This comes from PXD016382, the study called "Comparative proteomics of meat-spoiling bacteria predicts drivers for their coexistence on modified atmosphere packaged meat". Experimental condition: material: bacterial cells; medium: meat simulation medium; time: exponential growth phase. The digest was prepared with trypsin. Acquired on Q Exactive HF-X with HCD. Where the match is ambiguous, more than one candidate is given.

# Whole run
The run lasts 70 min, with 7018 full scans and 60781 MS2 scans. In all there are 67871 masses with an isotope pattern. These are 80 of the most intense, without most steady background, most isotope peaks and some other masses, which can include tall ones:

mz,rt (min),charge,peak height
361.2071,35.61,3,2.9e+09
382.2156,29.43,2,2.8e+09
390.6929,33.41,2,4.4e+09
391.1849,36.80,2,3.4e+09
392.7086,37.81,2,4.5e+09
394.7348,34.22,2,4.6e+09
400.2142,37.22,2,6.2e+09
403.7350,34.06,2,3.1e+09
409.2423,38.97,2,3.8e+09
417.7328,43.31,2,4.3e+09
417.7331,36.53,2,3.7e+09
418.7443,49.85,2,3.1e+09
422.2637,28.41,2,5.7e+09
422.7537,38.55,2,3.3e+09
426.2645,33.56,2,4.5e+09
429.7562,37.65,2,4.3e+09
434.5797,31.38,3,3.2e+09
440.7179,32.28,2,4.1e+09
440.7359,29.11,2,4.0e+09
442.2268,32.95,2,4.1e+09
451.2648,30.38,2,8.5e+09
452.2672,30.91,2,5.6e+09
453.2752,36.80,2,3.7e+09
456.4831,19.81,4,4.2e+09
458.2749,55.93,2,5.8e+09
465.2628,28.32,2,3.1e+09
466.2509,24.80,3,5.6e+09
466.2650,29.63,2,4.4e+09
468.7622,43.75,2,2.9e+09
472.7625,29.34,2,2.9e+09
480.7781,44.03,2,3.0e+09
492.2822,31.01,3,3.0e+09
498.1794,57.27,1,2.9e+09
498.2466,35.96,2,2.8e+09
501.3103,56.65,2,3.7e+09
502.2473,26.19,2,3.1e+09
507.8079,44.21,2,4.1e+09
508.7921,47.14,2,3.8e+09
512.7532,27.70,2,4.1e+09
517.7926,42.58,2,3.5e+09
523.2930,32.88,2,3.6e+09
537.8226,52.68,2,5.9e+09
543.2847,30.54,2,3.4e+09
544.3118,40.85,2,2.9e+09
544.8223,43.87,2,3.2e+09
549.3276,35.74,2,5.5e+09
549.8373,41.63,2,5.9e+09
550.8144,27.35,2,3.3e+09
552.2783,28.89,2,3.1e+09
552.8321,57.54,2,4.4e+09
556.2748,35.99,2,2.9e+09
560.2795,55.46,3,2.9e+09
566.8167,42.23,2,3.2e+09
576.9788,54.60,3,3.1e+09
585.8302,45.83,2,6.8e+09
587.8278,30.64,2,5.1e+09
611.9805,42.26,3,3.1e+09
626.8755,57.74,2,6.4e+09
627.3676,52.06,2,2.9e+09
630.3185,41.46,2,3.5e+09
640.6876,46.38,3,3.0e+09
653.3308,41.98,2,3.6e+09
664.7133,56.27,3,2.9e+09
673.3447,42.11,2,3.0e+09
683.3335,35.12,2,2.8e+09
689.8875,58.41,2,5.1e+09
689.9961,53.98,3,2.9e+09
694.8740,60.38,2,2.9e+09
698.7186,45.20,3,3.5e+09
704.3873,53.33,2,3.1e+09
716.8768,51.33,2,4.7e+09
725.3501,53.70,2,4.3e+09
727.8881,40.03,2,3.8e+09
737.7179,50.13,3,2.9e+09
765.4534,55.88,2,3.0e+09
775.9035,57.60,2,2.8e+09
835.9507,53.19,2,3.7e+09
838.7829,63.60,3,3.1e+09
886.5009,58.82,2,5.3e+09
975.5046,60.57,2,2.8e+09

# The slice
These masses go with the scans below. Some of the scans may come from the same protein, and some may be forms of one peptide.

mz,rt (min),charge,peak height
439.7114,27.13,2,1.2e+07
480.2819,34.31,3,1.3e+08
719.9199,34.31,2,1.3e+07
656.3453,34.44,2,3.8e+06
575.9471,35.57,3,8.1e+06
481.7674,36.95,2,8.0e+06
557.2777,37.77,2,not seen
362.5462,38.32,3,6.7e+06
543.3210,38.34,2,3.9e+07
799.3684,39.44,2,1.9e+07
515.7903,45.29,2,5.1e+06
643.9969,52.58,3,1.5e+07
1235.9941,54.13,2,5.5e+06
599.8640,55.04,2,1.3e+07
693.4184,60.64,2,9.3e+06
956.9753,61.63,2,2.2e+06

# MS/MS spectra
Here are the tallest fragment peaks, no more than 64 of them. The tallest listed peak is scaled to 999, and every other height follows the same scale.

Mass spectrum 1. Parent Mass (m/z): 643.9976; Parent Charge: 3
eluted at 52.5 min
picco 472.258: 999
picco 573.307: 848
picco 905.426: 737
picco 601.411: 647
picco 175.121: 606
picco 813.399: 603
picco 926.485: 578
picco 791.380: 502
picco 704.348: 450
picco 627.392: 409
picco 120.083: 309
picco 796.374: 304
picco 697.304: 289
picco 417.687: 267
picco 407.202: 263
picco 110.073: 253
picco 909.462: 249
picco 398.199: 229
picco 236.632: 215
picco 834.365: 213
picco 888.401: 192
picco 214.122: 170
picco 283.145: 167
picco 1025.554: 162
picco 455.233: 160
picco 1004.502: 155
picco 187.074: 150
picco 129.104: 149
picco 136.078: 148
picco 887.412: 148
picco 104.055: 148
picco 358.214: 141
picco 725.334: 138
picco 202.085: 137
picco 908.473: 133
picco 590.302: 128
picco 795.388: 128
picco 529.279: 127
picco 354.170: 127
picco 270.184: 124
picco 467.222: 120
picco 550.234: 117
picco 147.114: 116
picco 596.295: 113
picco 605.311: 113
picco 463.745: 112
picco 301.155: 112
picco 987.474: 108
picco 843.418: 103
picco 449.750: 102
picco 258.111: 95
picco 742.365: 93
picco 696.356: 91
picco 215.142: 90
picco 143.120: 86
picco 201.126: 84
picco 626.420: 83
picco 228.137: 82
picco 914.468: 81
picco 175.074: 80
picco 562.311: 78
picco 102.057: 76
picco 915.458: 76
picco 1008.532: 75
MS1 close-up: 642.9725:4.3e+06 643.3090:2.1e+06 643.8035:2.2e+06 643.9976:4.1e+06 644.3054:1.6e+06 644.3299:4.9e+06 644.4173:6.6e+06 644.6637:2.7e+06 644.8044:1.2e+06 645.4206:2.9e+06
Peaks accounted for:
102.057 → Imm-E
104.055 → Imm-M
110.073 → Imm-H
120.083 → Imm-F
175.121 → y1+
202.085 → int(NS)
214.122 → int(VN)
236.632 → y4++
283.145 → int(VNS-H2O)
301.155 → int(VNS)
398.199 → b7-H2O++
407.202 → b7++
455.233 → y4-NH3+
463.745 → b8++
472.258 → y4+
573.307 → y5+
596.295 → b5-NH3+
605.311 → b11-NH3++
704.348 → y6+
725.334 → b6-NH3+
742.365 → b6+
791.380 → y7+
795.388 → b7-H2O+
796.374 → b7-NH3+
813.399 → b7+
887.412 → y8-H2O+
888.401 → y8-NH3+
905.426 → y8+
908.473 → b8-H2O+
909.462 → b8-NH3+
926.485 → b8+
987.474 → y9-NH3+
1004.502 → y9+
1008.532 → b9-NH3+
1025.554 → b9+
Assignment: QFSHLEAIVNSMTPAER
Certainty: 99%

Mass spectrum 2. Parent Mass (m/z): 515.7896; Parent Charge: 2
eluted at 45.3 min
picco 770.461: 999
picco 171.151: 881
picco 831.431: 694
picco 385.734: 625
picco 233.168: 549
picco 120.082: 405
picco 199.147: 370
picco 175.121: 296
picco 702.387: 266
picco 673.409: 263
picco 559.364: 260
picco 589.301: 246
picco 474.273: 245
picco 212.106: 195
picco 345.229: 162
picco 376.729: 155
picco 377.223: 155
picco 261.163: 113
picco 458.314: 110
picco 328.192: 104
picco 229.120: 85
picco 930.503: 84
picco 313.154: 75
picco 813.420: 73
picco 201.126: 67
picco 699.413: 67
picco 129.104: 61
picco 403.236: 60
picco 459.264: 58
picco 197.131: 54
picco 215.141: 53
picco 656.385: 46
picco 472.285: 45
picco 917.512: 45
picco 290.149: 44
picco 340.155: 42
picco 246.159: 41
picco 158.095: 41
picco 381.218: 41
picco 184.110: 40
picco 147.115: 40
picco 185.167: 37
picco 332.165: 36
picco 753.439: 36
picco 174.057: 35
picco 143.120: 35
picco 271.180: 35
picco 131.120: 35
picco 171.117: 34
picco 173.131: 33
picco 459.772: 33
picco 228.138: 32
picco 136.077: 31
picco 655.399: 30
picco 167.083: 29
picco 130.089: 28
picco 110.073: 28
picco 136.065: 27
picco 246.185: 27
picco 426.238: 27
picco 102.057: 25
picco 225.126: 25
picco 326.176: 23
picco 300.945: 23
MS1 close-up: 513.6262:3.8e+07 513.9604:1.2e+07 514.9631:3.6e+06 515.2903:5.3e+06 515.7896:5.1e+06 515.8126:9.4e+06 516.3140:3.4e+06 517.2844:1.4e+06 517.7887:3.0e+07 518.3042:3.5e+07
Peaks accounted for:
102.057 → Imm-E
158.095 → y1-NH3+
171.151 → a2+
175.121 → y1+
199.147 → b2+
290.149 → y2+
328.192 → b3+
403.236 → y3+
474.273 → y4+
589.301 → y5+
702.387 → y6+
813.420 → y7-H2O+
831.431 → y7+
930.503 → y8+
Assignment: VVELDALDR selected as M+1
Certainty: 99%

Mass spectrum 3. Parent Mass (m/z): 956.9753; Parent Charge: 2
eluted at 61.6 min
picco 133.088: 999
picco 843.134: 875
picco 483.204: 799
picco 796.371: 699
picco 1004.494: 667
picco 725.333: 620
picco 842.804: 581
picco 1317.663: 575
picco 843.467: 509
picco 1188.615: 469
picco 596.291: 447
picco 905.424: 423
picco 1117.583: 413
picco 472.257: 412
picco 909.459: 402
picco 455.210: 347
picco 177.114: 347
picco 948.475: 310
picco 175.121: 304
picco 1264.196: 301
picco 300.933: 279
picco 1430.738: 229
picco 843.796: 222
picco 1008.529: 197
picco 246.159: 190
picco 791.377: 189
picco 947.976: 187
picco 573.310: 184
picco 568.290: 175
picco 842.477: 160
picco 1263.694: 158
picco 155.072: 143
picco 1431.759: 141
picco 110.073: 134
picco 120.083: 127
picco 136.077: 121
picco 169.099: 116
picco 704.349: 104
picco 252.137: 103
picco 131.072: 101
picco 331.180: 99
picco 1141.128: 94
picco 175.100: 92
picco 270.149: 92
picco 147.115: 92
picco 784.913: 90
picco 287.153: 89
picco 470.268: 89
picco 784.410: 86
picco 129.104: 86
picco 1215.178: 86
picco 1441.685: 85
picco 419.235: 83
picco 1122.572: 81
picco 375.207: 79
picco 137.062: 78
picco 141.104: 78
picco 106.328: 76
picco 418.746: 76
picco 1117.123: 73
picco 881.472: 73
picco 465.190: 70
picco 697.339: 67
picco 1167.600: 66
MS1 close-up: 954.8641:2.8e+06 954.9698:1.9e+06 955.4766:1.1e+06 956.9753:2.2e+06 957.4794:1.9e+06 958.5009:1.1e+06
Relative to scan 1, the neutral mass is about 17.03 Da lighter. Shared peaks include that scan's y1+, y4+, y5+, y6+, y7+, y8+ and y9+. Moved by the same mass: scan 1's b6+ to 725.333, b7+ to 796.371, b8+ to 909.459, b9+ to 1008.529.
Peaks accounted for:
110.073 → Imm-H
120.083 → Imm-F
141.104 → int(PA-CO)
169.099 → int(PA)
175.121 → y1+
252.137 → int(TPA-H2O)
270.149 → int(TPA)
375.207 → y3+
455.210 → a4+
465.190 → b4-H2O+
472.257 → y4+
483.204 → b4+
573.310 → y5+
596.291 → b5+
697.339 → a6+
704.349 → y6+
725.333 → b6+
784.410 → y14++
784.913 → y14++ iso1
791.377 → y7+
796.371 → b7+
905.424 → y8+
909.459 → b8+
947.976 → parent-H2O++
948.475 → parent-H2O++ iso1
1004.494 → y9+
1008.529 → b9+
1117.583 → y10+
1122.572 → b10+
1188.615 → y11+
1317.663 → y12+
1430.738 → y13+
1441.685 → b13+
Assignment: (pyro)-QFSHLEAIVNSMTPAER
Certainty: 99%

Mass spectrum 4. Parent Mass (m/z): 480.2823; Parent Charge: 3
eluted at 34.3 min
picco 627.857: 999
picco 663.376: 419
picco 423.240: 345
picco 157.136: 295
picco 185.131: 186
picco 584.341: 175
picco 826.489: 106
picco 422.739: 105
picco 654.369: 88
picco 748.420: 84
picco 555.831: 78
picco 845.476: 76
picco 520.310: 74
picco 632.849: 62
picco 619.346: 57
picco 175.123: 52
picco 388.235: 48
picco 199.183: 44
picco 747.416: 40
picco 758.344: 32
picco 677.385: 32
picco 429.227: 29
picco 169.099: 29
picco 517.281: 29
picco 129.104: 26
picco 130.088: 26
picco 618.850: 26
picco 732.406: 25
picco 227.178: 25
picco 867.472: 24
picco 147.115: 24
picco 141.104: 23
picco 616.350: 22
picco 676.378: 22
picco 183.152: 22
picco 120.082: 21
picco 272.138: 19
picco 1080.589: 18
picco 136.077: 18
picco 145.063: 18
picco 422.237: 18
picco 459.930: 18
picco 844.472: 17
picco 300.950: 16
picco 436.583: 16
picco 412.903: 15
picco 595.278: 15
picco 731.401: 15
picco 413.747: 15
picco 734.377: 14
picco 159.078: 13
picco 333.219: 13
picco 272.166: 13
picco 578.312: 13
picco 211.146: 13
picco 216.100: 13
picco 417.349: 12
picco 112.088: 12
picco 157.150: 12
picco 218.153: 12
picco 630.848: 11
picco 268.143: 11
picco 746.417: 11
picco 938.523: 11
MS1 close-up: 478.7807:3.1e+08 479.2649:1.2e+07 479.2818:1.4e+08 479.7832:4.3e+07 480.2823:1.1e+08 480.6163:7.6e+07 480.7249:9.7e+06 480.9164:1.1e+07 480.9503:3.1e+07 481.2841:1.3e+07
Peaks accounted for:
112.088 → Imm-R-NH3
145.063 → int(SG)
157.136 → a2+
159.078 → int(AS)
175.123 → y1+
183.152 → int(PI-CO)
185.131 → b2+
211.146 → int(PI)
216.100 → int(ASG)
272.138 → y2-NH3+
272.166 → b3+
388.235 → y3+
413.747 → y7++
517.281 → y4+
520.310 → y9++
555.831 → y10++
584.341 → y11++
616.350 → y5+
618.850 → y12-H2O++
619.346 → y12-NH3++
627.857 → y12++
654.369 → y13-H2O++
663.376 → y13++
826.489 → y7+
Assignment: LASGAGRPIVEVNR
Certainty: 99%

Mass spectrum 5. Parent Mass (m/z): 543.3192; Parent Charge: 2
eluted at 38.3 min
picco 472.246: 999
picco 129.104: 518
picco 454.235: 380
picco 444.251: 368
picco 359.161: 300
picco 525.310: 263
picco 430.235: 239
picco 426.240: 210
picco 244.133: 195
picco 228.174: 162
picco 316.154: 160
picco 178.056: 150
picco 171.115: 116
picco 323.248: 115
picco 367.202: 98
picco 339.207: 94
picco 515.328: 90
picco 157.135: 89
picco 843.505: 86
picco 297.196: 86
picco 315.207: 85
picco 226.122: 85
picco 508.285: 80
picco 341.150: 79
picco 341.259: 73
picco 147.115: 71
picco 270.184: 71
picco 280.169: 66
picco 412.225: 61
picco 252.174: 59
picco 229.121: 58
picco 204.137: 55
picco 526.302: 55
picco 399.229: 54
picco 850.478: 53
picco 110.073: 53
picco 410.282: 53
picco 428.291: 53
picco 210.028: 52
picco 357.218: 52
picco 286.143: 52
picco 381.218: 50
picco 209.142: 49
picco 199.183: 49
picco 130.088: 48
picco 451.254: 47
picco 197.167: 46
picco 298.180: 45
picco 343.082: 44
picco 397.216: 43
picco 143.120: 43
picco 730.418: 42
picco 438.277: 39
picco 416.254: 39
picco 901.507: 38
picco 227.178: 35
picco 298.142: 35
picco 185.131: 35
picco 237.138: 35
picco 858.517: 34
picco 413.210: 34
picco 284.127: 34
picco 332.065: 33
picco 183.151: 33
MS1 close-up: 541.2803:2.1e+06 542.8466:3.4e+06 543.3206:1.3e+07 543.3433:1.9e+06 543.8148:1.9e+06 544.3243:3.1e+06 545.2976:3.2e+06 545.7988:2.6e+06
Peaks accounted for:
110.073 → Imm-H
129.104 → y1-H2O+
130.088 → y1-NH3+
147.115 → y1+
157.135 → a2+
185.131 → b2+
204.137 → y2+
339.207 → y6++
451.254 → y8++
901.507 → y8+
Assignment: AISHNFVLGK
Certainty: 90%

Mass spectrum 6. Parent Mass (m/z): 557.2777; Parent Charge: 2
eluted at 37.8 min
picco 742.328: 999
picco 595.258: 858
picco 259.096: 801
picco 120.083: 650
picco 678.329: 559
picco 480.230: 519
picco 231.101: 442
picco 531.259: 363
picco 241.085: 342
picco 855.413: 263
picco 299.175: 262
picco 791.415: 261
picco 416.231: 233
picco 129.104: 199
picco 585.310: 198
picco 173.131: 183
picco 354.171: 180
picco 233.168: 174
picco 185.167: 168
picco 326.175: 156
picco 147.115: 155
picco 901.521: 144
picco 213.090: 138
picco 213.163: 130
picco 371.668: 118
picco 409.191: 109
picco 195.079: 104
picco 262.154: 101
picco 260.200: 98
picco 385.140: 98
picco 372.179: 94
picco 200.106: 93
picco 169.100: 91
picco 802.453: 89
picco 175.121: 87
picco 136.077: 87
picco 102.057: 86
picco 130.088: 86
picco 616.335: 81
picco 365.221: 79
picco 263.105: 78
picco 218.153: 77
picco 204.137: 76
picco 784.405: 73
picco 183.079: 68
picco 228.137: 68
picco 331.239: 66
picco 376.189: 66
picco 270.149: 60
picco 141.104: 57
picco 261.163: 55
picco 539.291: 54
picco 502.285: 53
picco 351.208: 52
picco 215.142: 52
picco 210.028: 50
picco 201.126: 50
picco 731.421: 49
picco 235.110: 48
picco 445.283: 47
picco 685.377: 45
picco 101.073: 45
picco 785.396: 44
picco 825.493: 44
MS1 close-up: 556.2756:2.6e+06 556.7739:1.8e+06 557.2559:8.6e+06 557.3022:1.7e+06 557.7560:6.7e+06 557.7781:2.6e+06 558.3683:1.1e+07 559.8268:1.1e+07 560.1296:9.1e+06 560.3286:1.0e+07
Peaks accounted for:
101.073 → Imm-Q
120.083 → Imm-F
129.104 → y1-H2O+
130.088 → y1-NH3+
147.115 → y1+
201.126 → y2-NH3+
218.153 → y2+
365.221 → y3+
385.140 → b4+
502.285 → y4+
616.335 → y5+
Assignment: (pyro)-QGTDLNHFAK
Certainty: 85%
Alternatives: other (15%)

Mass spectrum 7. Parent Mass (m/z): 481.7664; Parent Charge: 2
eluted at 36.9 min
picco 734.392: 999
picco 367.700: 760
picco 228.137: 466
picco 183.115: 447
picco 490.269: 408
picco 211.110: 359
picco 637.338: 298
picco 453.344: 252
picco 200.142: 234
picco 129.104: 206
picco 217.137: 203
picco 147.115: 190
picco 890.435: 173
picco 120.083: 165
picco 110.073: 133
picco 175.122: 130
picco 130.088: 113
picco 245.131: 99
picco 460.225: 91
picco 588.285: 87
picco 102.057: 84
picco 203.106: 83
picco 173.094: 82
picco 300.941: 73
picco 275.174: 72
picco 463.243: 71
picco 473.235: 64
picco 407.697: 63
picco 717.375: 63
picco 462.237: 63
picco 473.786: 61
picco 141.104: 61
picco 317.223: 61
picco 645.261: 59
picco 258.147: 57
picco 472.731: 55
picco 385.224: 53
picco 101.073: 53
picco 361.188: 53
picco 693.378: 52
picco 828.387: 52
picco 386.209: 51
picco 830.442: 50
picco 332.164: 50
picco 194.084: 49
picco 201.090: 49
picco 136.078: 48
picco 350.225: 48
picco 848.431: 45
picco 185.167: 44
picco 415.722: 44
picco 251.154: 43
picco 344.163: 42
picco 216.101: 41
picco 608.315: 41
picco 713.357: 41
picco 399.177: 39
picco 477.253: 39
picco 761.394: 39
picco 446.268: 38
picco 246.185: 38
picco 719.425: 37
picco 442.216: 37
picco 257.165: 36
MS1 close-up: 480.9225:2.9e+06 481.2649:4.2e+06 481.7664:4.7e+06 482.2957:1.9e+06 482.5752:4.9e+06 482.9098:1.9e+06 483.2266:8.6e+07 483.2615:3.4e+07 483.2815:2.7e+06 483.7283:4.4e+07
Peaks accounted for:
101.073 → Imm-Q
120.083 → Imm-F
129.104 → y1-H2O+
130.088 → y1-NH3+
147.115 → y1+
200.142 → a2+
211.110 → b2-NH3+
216.101 → int(SQ)
217.137 → int(PF-CO)
228.137 → b2+
245.131 → int(PF)
257.165 → y2-H2O+
258.147 → y2-NH3+
275.174 → y2+
332.164 → int(PFS)
344.163 → int(SQQ)
367.700 → y6++
385.224 → y3-H2O+
386.209 → y3-NH3+
460.225 → int(PFSQ)
490.269 → y4+
588.285 → int(PFSQQ)
637.338 → y5+
734.392 → y6+
848.431 → y7+
Assignment: LNPFSQQK selected as M+1
Certainty: 99%

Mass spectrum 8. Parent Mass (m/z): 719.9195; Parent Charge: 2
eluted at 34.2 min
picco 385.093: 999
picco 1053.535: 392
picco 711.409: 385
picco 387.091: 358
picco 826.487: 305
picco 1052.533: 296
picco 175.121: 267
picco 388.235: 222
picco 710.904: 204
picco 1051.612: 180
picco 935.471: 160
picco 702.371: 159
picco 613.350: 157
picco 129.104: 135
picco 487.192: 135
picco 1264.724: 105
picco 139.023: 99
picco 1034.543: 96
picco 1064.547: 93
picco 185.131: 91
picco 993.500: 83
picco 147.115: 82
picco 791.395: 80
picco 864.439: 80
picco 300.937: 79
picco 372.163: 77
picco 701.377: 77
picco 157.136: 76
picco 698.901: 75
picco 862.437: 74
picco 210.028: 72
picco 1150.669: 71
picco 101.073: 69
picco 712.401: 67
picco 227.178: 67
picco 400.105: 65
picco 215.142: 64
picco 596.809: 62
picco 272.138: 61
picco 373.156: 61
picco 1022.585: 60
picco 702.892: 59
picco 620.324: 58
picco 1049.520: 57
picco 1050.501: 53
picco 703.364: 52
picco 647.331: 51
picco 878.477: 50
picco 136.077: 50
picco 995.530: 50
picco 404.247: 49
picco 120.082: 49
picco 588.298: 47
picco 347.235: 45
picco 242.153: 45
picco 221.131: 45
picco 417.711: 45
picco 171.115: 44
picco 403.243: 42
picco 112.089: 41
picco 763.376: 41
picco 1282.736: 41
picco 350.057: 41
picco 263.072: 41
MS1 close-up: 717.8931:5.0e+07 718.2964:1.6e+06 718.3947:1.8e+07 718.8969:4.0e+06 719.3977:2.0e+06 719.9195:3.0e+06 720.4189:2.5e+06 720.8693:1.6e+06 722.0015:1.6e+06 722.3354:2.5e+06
Same neutral mass as scan 4, in a different charge state and at about the same time. Recurring here: scan 4's b2+, y1+, y3+ and y7+.
Peaks accounted for:
112.089 → Imm-R-NH3
157.136 → a2+
175.121 → y1+
185.131 → b2+
272.138 → y2-NH3+
388.235 → y3+
403.243 → b9-H2O++
613.350 → b7+
711.409 → parent-NH3++
826.487 → y7+
1022.585 → y9-NH3+
1051.612 → b11+
1150.669 → b12+
1264.724 → b13+
Assignment: LASGAGRPIVEVNR
Certainty: 90%

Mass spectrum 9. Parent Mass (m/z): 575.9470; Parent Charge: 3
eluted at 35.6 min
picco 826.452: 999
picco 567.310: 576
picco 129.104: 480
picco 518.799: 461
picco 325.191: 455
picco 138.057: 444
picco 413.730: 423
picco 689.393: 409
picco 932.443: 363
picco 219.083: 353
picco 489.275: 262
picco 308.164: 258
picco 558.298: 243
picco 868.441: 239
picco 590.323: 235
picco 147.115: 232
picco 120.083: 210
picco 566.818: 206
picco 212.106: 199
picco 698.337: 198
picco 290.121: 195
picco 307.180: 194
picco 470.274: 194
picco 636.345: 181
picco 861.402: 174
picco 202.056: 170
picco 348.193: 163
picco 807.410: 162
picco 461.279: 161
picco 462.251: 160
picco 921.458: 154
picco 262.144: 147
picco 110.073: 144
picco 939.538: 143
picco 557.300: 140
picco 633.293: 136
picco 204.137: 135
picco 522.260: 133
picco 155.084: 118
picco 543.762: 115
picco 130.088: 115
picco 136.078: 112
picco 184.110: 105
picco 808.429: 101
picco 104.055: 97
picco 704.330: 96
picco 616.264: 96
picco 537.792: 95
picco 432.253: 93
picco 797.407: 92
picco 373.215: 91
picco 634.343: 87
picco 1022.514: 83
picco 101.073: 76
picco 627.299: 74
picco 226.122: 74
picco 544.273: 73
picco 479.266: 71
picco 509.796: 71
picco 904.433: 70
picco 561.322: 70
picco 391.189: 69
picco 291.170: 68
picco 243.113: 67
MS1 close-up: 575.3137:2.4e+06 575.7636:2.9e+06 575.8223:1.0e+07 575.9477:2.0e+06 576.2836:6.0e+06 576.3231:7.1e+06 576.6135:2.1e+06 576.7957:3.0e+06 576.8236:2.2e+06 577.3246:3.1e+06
Peaks accounted for:
101.073 → Imm-Q
104.055 → Imm-M
120.083 → Imm-F
129.104 → y1-H2O+
130.088 → y1-NH3+
147.115 → y1+
262.144 → y2+
391.189 → b3+
432.253 → y4+
489.275 → y5+
616.264 → b5-NH3+
633.293 → b5+
636.345 → y6+
704.330 → b6+
807.410 → y8+
904.433 → y9-NH3+
921.458 → y9+
1022.514 → y10+
Assignment: KMMNQATNGNFGGIDK
Certainty: 99%
Probably mixed in: NPIHVEIGSGK (2+, m/z 575.82): y2+ 204.137, b2+ 212.106, y3+ 291.170, b3+ 325.191, y4+ 348.193, y5+ 461.279, b4+ 462.251, b5+ 561.322, y6+ 590.323, y7+ 689.393, y8+ 826.452, y9+ 939.538

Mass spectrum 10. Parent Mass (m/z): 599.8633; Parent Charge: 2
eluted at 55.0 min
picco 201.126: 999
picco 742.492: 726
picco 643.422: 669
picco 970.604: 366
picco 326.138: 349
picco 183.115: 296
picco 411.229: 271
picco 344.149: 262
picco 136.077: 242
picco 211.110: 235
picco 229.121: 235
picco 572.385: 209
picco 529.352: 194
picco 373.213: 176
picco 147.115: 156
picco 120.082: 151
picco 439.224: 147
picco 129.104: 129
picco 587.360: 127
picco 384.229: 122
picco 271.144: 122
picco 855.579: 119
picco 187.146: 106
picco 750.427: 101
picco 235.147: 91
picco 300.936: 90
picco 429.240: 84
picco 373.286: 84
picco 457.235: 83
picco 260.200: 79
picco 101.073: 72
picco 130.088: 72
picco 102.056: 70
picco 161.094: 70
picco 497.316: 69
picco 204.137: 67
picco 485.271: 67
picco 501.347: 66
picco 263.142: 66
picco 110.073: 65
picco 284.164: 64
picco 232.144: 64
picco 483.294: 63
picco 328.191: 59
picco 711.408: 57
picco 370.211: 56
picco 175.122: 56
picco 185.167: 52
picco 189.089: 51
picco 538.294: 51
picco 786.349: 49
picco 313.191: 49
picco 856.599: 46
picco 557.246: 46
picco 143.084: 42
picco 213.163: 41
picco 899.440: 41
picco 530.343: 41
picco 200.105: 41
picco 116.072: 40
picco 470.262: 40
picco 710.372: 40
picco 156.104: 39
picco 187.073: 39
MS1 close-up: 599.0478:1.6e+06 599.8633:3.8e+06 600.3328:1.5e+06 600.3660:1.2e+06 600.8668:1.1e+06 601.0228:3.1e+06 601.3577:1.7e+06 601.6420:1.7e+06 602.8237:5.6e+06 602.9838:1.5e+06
Peaks accounted for:
101.073 → Imm-Q
102.056 → a1+
129.104 → y1-H2O+
130.088 → y1-NH3+
143.084 → int(AA)
147.115 → y1+
185.167 → int(IV-CO)
200.105 → int(AQ)
201.126 → a2+
211.110 → b2-H2O+
213.163 → int(IV)
229.121 → b2+
260.200 → y2+
271.144 → int(AAQ)
313.191 → int(AQL)
326.138 → b3-H2O+
328.191 → int(VDI)
344.149 → b3+
370.211 → int(VAAQ)
373.286 → y3+
384.229 → int(AAQL)
429.240 → a4+
439.224 → b4-H2O+
457.235 → b4+
501.347 → y4+
538.294 → b5-H2O+
572.385 → y5+
643.422 → y6+
742.492 → y7+
855.579 → y8+
970.604 → y9+
Assignment: EVDIVAAQLLK
Certainty: 99%

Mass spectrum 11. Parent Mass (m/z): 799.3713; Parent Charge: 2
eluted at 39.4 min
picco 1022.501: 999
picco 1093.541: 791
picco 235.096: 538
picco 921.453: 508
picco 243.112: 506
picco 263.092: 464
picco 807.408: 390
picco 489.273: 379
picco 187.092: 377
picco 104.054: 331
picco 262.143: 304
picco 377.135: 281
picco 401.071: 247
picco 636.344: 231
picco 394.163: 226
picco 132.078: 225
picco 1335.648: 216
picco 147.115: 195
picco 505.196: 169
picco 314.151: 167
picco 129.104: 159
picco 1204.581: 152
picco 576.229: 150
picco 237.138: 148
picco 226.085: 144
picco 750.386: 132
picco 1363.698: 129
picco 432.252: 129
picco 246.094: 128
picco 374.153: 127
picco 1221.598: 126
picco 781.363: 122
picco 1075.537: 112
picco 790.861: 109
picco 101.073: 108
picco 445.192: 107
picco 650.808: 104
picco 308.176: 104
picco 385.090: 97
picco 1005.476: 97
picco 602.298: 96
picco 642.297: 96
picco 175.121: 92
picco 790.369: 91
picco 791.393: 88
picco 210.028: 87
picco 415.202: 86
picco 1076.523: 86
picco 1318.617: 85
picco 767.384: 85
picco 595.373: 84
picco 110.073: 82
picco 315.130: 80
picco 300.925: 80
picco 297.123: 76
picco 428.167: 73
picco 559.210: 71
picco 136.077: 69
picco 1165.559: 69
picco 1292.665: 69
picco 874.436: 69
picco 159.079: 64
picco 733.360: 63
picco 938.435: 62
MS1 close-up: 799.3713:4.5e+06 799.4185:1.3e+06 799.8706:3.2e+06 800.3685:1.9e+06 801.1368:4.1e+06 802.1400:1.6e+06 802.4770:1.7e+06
Relative to scan 9, the neutral mass is about 128.09 Da lighter. Recurring here: that scan's y1+, y2+, y4+, y5+, y6+, y8+, y9+ and y10+. Moved by the same mass: that scan's b3+ to 263.092 (b2+ here), b5+ to 505.196 (b4+ here), b6+ to 576.229 (b5+ here).
Peaks accounted for:
101.073 → Imm-Q
104.054 → Imm-M
129.104 → y1-H2O+
147.115 → y1+
235.096 → a2+
243.112 → int(NQ)
246.094 → int(MN)
262.143 → y2+
263.092 → b2+
314.151 → int(NQA)
374.153 → int(MNQ)
377.135 → b3+
415.202 → int(NQAT)
432.252 → y4+
445.192 → int(MNQA)
489.273 → y5+
505.196 → b4+
559.210 → b5-NH3+
576.229 → b5+
602.298 → y12-H2O++
636.344 → y6+
733.360 → y7-NH3+
750.386 → y7+
790.369 → parent-H2O++
790.861 → parent-NH3++
807.408 → y8+
921.453 → y9+
1005.476 → y10-NH3+
1022.501 → y10+
1075.537 → y11-H2O+
1076.523 → y11-NH3+
1093.541 → y11+
1204.581 → y12-NH3+
1221.598 → y12+
1318.617 → y13-NH3+
1335.648 → y13+
Assignment: MMNQATNGNFGGIDK
Certainty: 99%

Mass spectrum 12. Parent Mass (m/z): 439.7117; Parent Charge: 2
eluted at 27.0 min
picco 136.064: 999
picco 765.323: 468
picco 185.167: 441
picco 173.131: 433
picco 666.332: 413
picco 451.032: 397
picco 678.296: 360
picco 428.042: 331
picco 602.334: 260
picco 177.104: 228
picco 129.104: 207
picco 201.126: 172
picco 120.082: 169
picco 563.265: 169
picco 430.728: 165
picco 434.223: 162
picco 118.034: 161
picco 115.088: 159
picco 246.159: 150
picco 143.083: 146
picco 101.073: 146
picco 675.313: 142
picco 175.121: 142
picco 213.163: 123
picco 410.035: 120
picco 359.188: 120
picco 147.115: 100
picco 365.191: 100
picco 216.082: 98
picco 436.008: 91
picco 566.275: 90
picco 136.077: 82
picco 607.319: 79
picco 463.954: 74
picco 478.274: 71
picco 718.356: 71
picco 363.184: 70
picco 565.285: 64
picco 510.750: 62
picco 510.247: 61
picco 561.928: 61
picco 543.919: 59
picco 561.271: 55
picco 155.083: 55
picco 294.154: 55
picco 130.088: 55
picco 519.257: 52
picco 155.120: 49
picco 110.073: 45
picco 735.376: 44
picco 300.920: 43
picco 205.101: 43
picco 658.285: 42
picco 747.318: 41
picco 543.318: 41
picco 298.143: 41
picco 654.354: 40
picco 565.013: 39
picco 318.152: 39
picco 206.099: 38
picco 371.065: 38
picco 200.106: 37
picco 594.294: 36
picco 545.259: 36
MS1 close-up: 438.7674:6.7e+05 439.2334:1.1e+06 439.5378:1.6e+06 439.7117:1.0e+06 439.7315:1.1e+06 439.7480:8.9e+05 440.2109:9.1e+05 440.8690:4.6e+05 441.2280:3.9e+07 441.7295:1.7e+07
Peaks accounted for:
173.131 → a2+
175.121 → y1+
201.126 → b2+
298.143 → b3-H2O+
363.184 → y3+
434.223 → y4+
545.259 → y5-H2O+
563.265 → y5+
678.296 → y6+
747.318 → y7-H2O+
765.323 → y7+
Assignment: LSDEAGMR
Certainty: 99%
Probably mixed in: AAQELAM(ox)K (2+, m/z 439.23): b2+ 143.083, y1+ 147.115, y2+ 294.154, y3+ 365.191, y4+ 478.274, y5+ 607.319, y6+ 735.376

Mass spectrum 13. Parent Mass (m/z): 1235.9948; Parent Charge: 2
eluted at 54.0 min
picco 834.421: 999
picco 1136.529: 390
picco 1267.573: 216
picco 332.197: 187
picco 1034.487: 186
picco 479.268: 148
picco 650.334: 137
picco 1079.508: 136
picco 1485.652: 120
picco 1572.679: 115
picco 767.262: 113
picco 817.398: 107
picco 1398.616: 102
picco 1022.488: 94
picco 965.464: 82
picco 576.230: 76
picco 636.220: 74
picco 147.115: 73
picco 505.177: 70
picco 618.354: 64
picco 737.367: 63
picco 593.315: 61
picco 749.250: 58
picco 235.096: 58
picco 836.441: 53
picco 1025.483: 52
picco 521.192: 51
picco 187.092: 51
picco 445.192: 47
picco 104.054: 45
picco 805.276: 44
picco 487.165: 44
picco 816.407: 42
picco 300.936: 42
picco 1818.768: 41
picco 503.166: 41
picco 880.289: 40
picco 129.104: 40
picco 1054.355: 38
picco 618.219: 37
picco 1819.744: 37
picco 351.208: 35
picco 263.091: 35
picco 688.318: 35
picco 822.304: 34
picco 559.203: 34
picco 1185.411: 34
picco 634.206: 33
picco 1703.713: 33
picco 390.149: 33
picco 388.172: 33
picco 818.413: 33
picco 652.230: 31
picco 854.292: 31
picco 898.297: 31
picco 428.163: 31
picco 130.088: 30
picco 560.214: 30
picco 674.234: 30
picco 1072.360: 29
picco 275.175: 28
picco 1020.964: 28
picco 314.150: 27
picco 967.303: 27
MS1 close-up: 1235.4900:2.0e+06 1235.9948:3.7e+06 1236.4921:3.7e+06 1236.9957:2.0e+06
Peaks accounted for:
104.054 → Imm-M
129.104 → y1-H2O+
130.088 → y1-NH3+
147.115 → y1+
235.096 → a2+
263.091 → b2+
275.175 → y2+
332.197 → y3+
479.268 → y4+
521.192 → b6+
593.315 → y5+
650.334 → y6+
652.230 → b7+
737.367 → y7+
749.250 → b8-H2O+
767.262 → b8+
816.407 → y8-H2O+
817.398 → y8-NH3+
834.421 → y8+
880.289 → b9-H2O+
898.297 → b9+
965.464 → y9+
1022.488 → y10+
1054.355 → b11-H2O+
1079.508 → y11+
1136.529 → y12+
1185.411 → b12-H2O+
1267.573 → y13+
1398.616 → y14+
1485.652 → y15+
1572.679 → y16+
1703.713 → y17+
Assignment: MMGGSGMDMSSMMGGGMPSGNFGQK selected as M+1
Certainty: 99%

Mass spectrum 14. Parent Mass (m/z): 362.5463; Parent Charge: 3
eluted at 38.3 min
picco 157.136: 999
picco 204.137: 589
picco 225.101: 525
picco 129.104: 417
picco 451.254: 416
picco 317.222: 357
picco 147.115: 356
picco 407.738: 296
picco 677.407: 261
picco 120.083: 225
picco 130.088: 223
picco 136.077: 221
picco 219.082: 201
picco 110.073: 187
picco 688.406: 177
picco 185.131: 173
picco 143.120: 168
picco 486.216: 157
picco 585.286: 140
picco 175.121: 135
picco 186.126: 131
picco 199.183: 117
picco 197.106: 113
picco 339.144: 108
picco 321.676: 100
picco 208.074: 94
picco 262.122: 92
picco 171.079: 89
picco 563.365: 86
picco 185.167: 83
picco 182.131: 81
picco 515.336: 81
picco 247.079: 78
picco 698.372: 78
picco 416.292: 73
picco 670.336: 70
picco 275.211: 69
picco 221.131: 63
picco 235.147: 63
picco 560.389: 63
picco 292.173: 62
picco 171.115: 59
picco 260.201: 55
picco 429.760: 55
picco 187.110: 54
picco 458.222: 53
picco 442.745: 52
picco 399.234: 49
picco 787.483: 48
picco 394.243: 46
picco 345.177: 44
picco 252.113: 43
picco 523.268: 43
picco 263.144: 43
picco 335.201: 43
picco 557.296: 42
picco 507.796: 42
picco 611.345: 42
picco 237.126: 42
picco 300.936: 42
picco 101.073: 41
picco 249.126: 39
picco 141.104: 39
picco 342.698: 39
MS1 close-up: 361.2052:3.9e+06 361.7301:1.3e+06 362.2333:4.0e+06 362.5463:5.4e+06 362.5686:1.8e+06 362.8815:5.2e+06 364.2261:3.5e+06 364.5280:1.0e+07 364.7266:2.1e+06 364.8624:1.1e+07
The same neutral mass as scan 5, in a different charge state and at about the same time. Recurring here: scan 5's b2+, y1+, y2+ and y8++.
Peaks accounted for:
110.073 → Imm-H
120.083 → Imm-F
129.104 → y1-H2O+
130.088 → y1-NH3+
143.120 → int(LG-CO)
147.115 → y1+
157.136 → a2+
171.115 → int(LG)
185.131 → b2+
186.126 → y2-H2O+
187.110 → y2-NH3+
197.106 → int(SH-CO)
204.137 → y2+
225.101 → int(SH)
252.113 → int(HN)
262.122 → int(NF)
317.222 → y3+
339.144 → int(SHN)
407.738 → y7++
416.292 → y4+
442.745 → y8-NH3++
451.254 → y8++
486.216 → int(SHNF)
507.796 → y9++
523.268 → b5+
563.365 → y5+
670.336 → b6+
677.407 → y6+
Assignment: AISHNFVLGK
Certainty: 99%

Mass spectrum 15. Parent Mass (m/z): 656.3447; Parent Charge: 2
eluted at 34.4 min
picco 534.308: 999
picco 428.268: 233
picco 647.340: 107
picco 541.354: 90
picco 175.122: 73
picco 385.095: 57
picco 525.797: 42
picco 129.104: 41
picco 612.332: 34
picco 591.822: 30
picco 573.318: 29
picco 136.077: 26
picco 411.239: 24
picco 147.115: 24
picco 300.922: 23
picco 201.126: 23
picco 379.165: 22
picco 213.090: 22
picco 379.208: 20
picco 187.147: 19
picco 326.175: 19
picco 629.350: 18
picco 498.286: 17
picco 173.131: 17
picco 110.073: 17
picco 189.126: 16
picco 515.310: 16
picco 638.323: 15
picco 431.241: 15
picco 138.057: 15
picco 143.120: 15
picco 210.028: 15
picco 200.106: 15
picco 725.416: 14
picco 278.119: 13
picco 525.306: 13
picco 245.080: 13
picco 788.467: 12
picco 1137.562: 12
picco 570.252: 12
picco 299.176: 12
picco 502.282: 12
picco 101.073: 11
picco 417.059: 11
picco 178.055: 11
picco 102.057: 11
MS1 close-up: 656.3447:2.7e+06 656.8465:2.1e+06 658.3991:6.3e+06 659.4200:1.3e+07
Peaks accounted for:
102.057 → a1+
175.122 → y1+
213.090 → int(DP)
245.080 → b2+
326.175 → int(PDL)
428.268 → y7++
498.286 → y4-NH3+
515.310 → y4+
525.306 → y9-H2O++
525.797 → y9-NH3++
534.308 → y9++
570.252 → b5+
591.822 → y10++
612.332 → y5-NH3+
629.350 → y5+
647.340 → parent-H2O++
725.416 → y6-NH3+
1137.562 → b10+
Assignment: EDPDLINPSRR
Certainty: 99%

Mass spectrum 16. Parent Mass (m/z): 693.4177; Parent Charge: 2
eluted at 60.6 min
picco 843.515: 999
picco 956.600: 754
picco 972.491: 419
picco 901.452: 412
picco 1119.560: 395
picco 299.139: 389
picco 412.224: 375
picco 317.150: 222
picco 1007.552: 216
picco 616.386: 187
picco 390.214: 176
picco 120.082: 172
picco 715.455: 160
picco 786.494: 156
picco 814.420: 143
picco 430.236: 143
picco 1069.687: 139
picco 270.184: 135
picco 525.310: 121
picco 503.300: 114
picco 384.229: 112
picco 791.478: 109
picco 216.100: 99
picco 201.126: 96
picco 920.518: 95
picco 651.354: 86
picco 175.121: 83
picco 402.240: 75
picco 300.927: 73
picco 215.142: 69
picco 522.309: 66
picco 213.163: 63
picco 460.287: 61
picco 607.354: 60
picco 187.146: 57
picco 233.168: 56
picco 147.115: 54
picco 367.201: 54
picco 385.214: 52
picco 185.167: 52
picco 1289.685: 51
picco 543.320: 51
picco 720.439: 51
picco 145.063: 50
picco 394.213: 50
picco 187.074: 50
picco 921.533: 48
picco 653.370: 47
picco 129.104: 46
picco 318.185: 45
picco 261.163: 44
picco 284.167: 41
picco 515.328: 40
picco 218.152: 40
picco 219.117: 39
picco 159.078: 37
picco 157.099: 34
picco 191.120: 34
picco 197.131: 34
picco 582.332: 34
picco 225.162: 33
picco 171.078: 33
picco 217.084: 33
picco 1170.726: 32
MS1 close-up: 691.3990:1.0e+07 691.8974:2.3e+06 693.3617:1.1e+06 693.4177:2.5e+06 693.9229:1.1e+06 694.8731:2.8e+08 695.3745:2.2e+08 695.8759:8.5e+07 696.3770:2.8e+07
Peaks accounted for:
145.063 → b2+
159.078 → int(AS)
175.121 → y1+
185.167 → int(VI-CO)
187.146 → int(TI-CO)
197.131 → int(TI-H2O)
213.163 → int(VI)
215.142 → int(TI)
216.100 → b3+
299.139 → b4-H2O+
317.150 → b4+
390.214 → y4+
402.240 → a5+
412.224 → b5-H2O+
430.236 → b5+
503.300 → y5+
515.328 → a6+
525.310 → b6-H2O+
543.320 → b6+
582.332 → b7-H2O+
616.386 → y6+
653.370 → b8-H2O+
715.455 → y7+
786.494 → y8+
843.515 → y9+
956.600 → y10+
1069.687 → y11+
1170.726 → y12+
Assignment: SGATILGAVILGASR
Certainty: 99%

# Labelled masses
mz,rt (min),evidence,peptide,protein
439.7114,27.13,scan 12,LSDEAGMR,rnhC
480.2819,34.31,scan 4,LASGAGRPIVEVNR,ffh
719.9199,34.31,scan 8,LASGAGRPIVEVNR,ffh
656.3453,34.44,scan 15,EDPDLINPSRR,ffh
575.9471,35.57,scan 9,KMMNQATNGNFGGIDK,ffh
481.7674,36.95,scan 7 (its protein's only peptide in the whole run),LNPFSQQK selected as M+1,uppP (rests on one peptide)
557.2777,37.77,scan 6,(pyro)-QGTDLNHFAK,rnhC
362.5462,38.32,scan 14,AISHNFVLGK,rnhC
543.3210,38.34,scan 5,AISHNFVLGK,rnhC
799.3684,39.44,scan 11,MMNQATNGNFGGIDK,ffh
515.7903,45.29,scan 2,VVELDALDR selected as M+1,rnhC
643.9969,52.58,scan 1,QFSHLEAIVNSMTPAER,ffh
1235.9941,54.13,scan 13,MMGGSGMDMSSMMGGGMPSGNFGQK selected as M+1,ffh
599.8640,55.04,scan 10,EVDIVAAQLLK,rnhC
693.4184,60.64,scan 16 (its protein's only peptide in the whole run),SGATILGAVILGASR,uppP (rests on one peptide)
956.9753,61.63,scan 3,(pyro)-QFSHLEAIVNSMTPAER,ffh

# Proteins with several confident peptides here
- Scans 1, 3, 4, 8, 9, 11, 13 and 15: 6 peptides of Signal recognition particle protein (ffh, A0AB35FXU4). These scans cover residues 372-399, 402-415 and 425-465 of its 488 residues.
- Scans 2, 5, 6, 10, 12 and 14: 5 peptides of Ribonuclease HIII (rnhC, A0AB35FXJ4). These scans cover residues 179-188, 251-267 and 275-295 of its 309 residues.
- Scans 7 and 16: 2 peptides of Undecaprenyl-diphosphatase (uppP, A0AB35FWT9). These scans cover residues 71-78 and 175-189 of its 281 residues.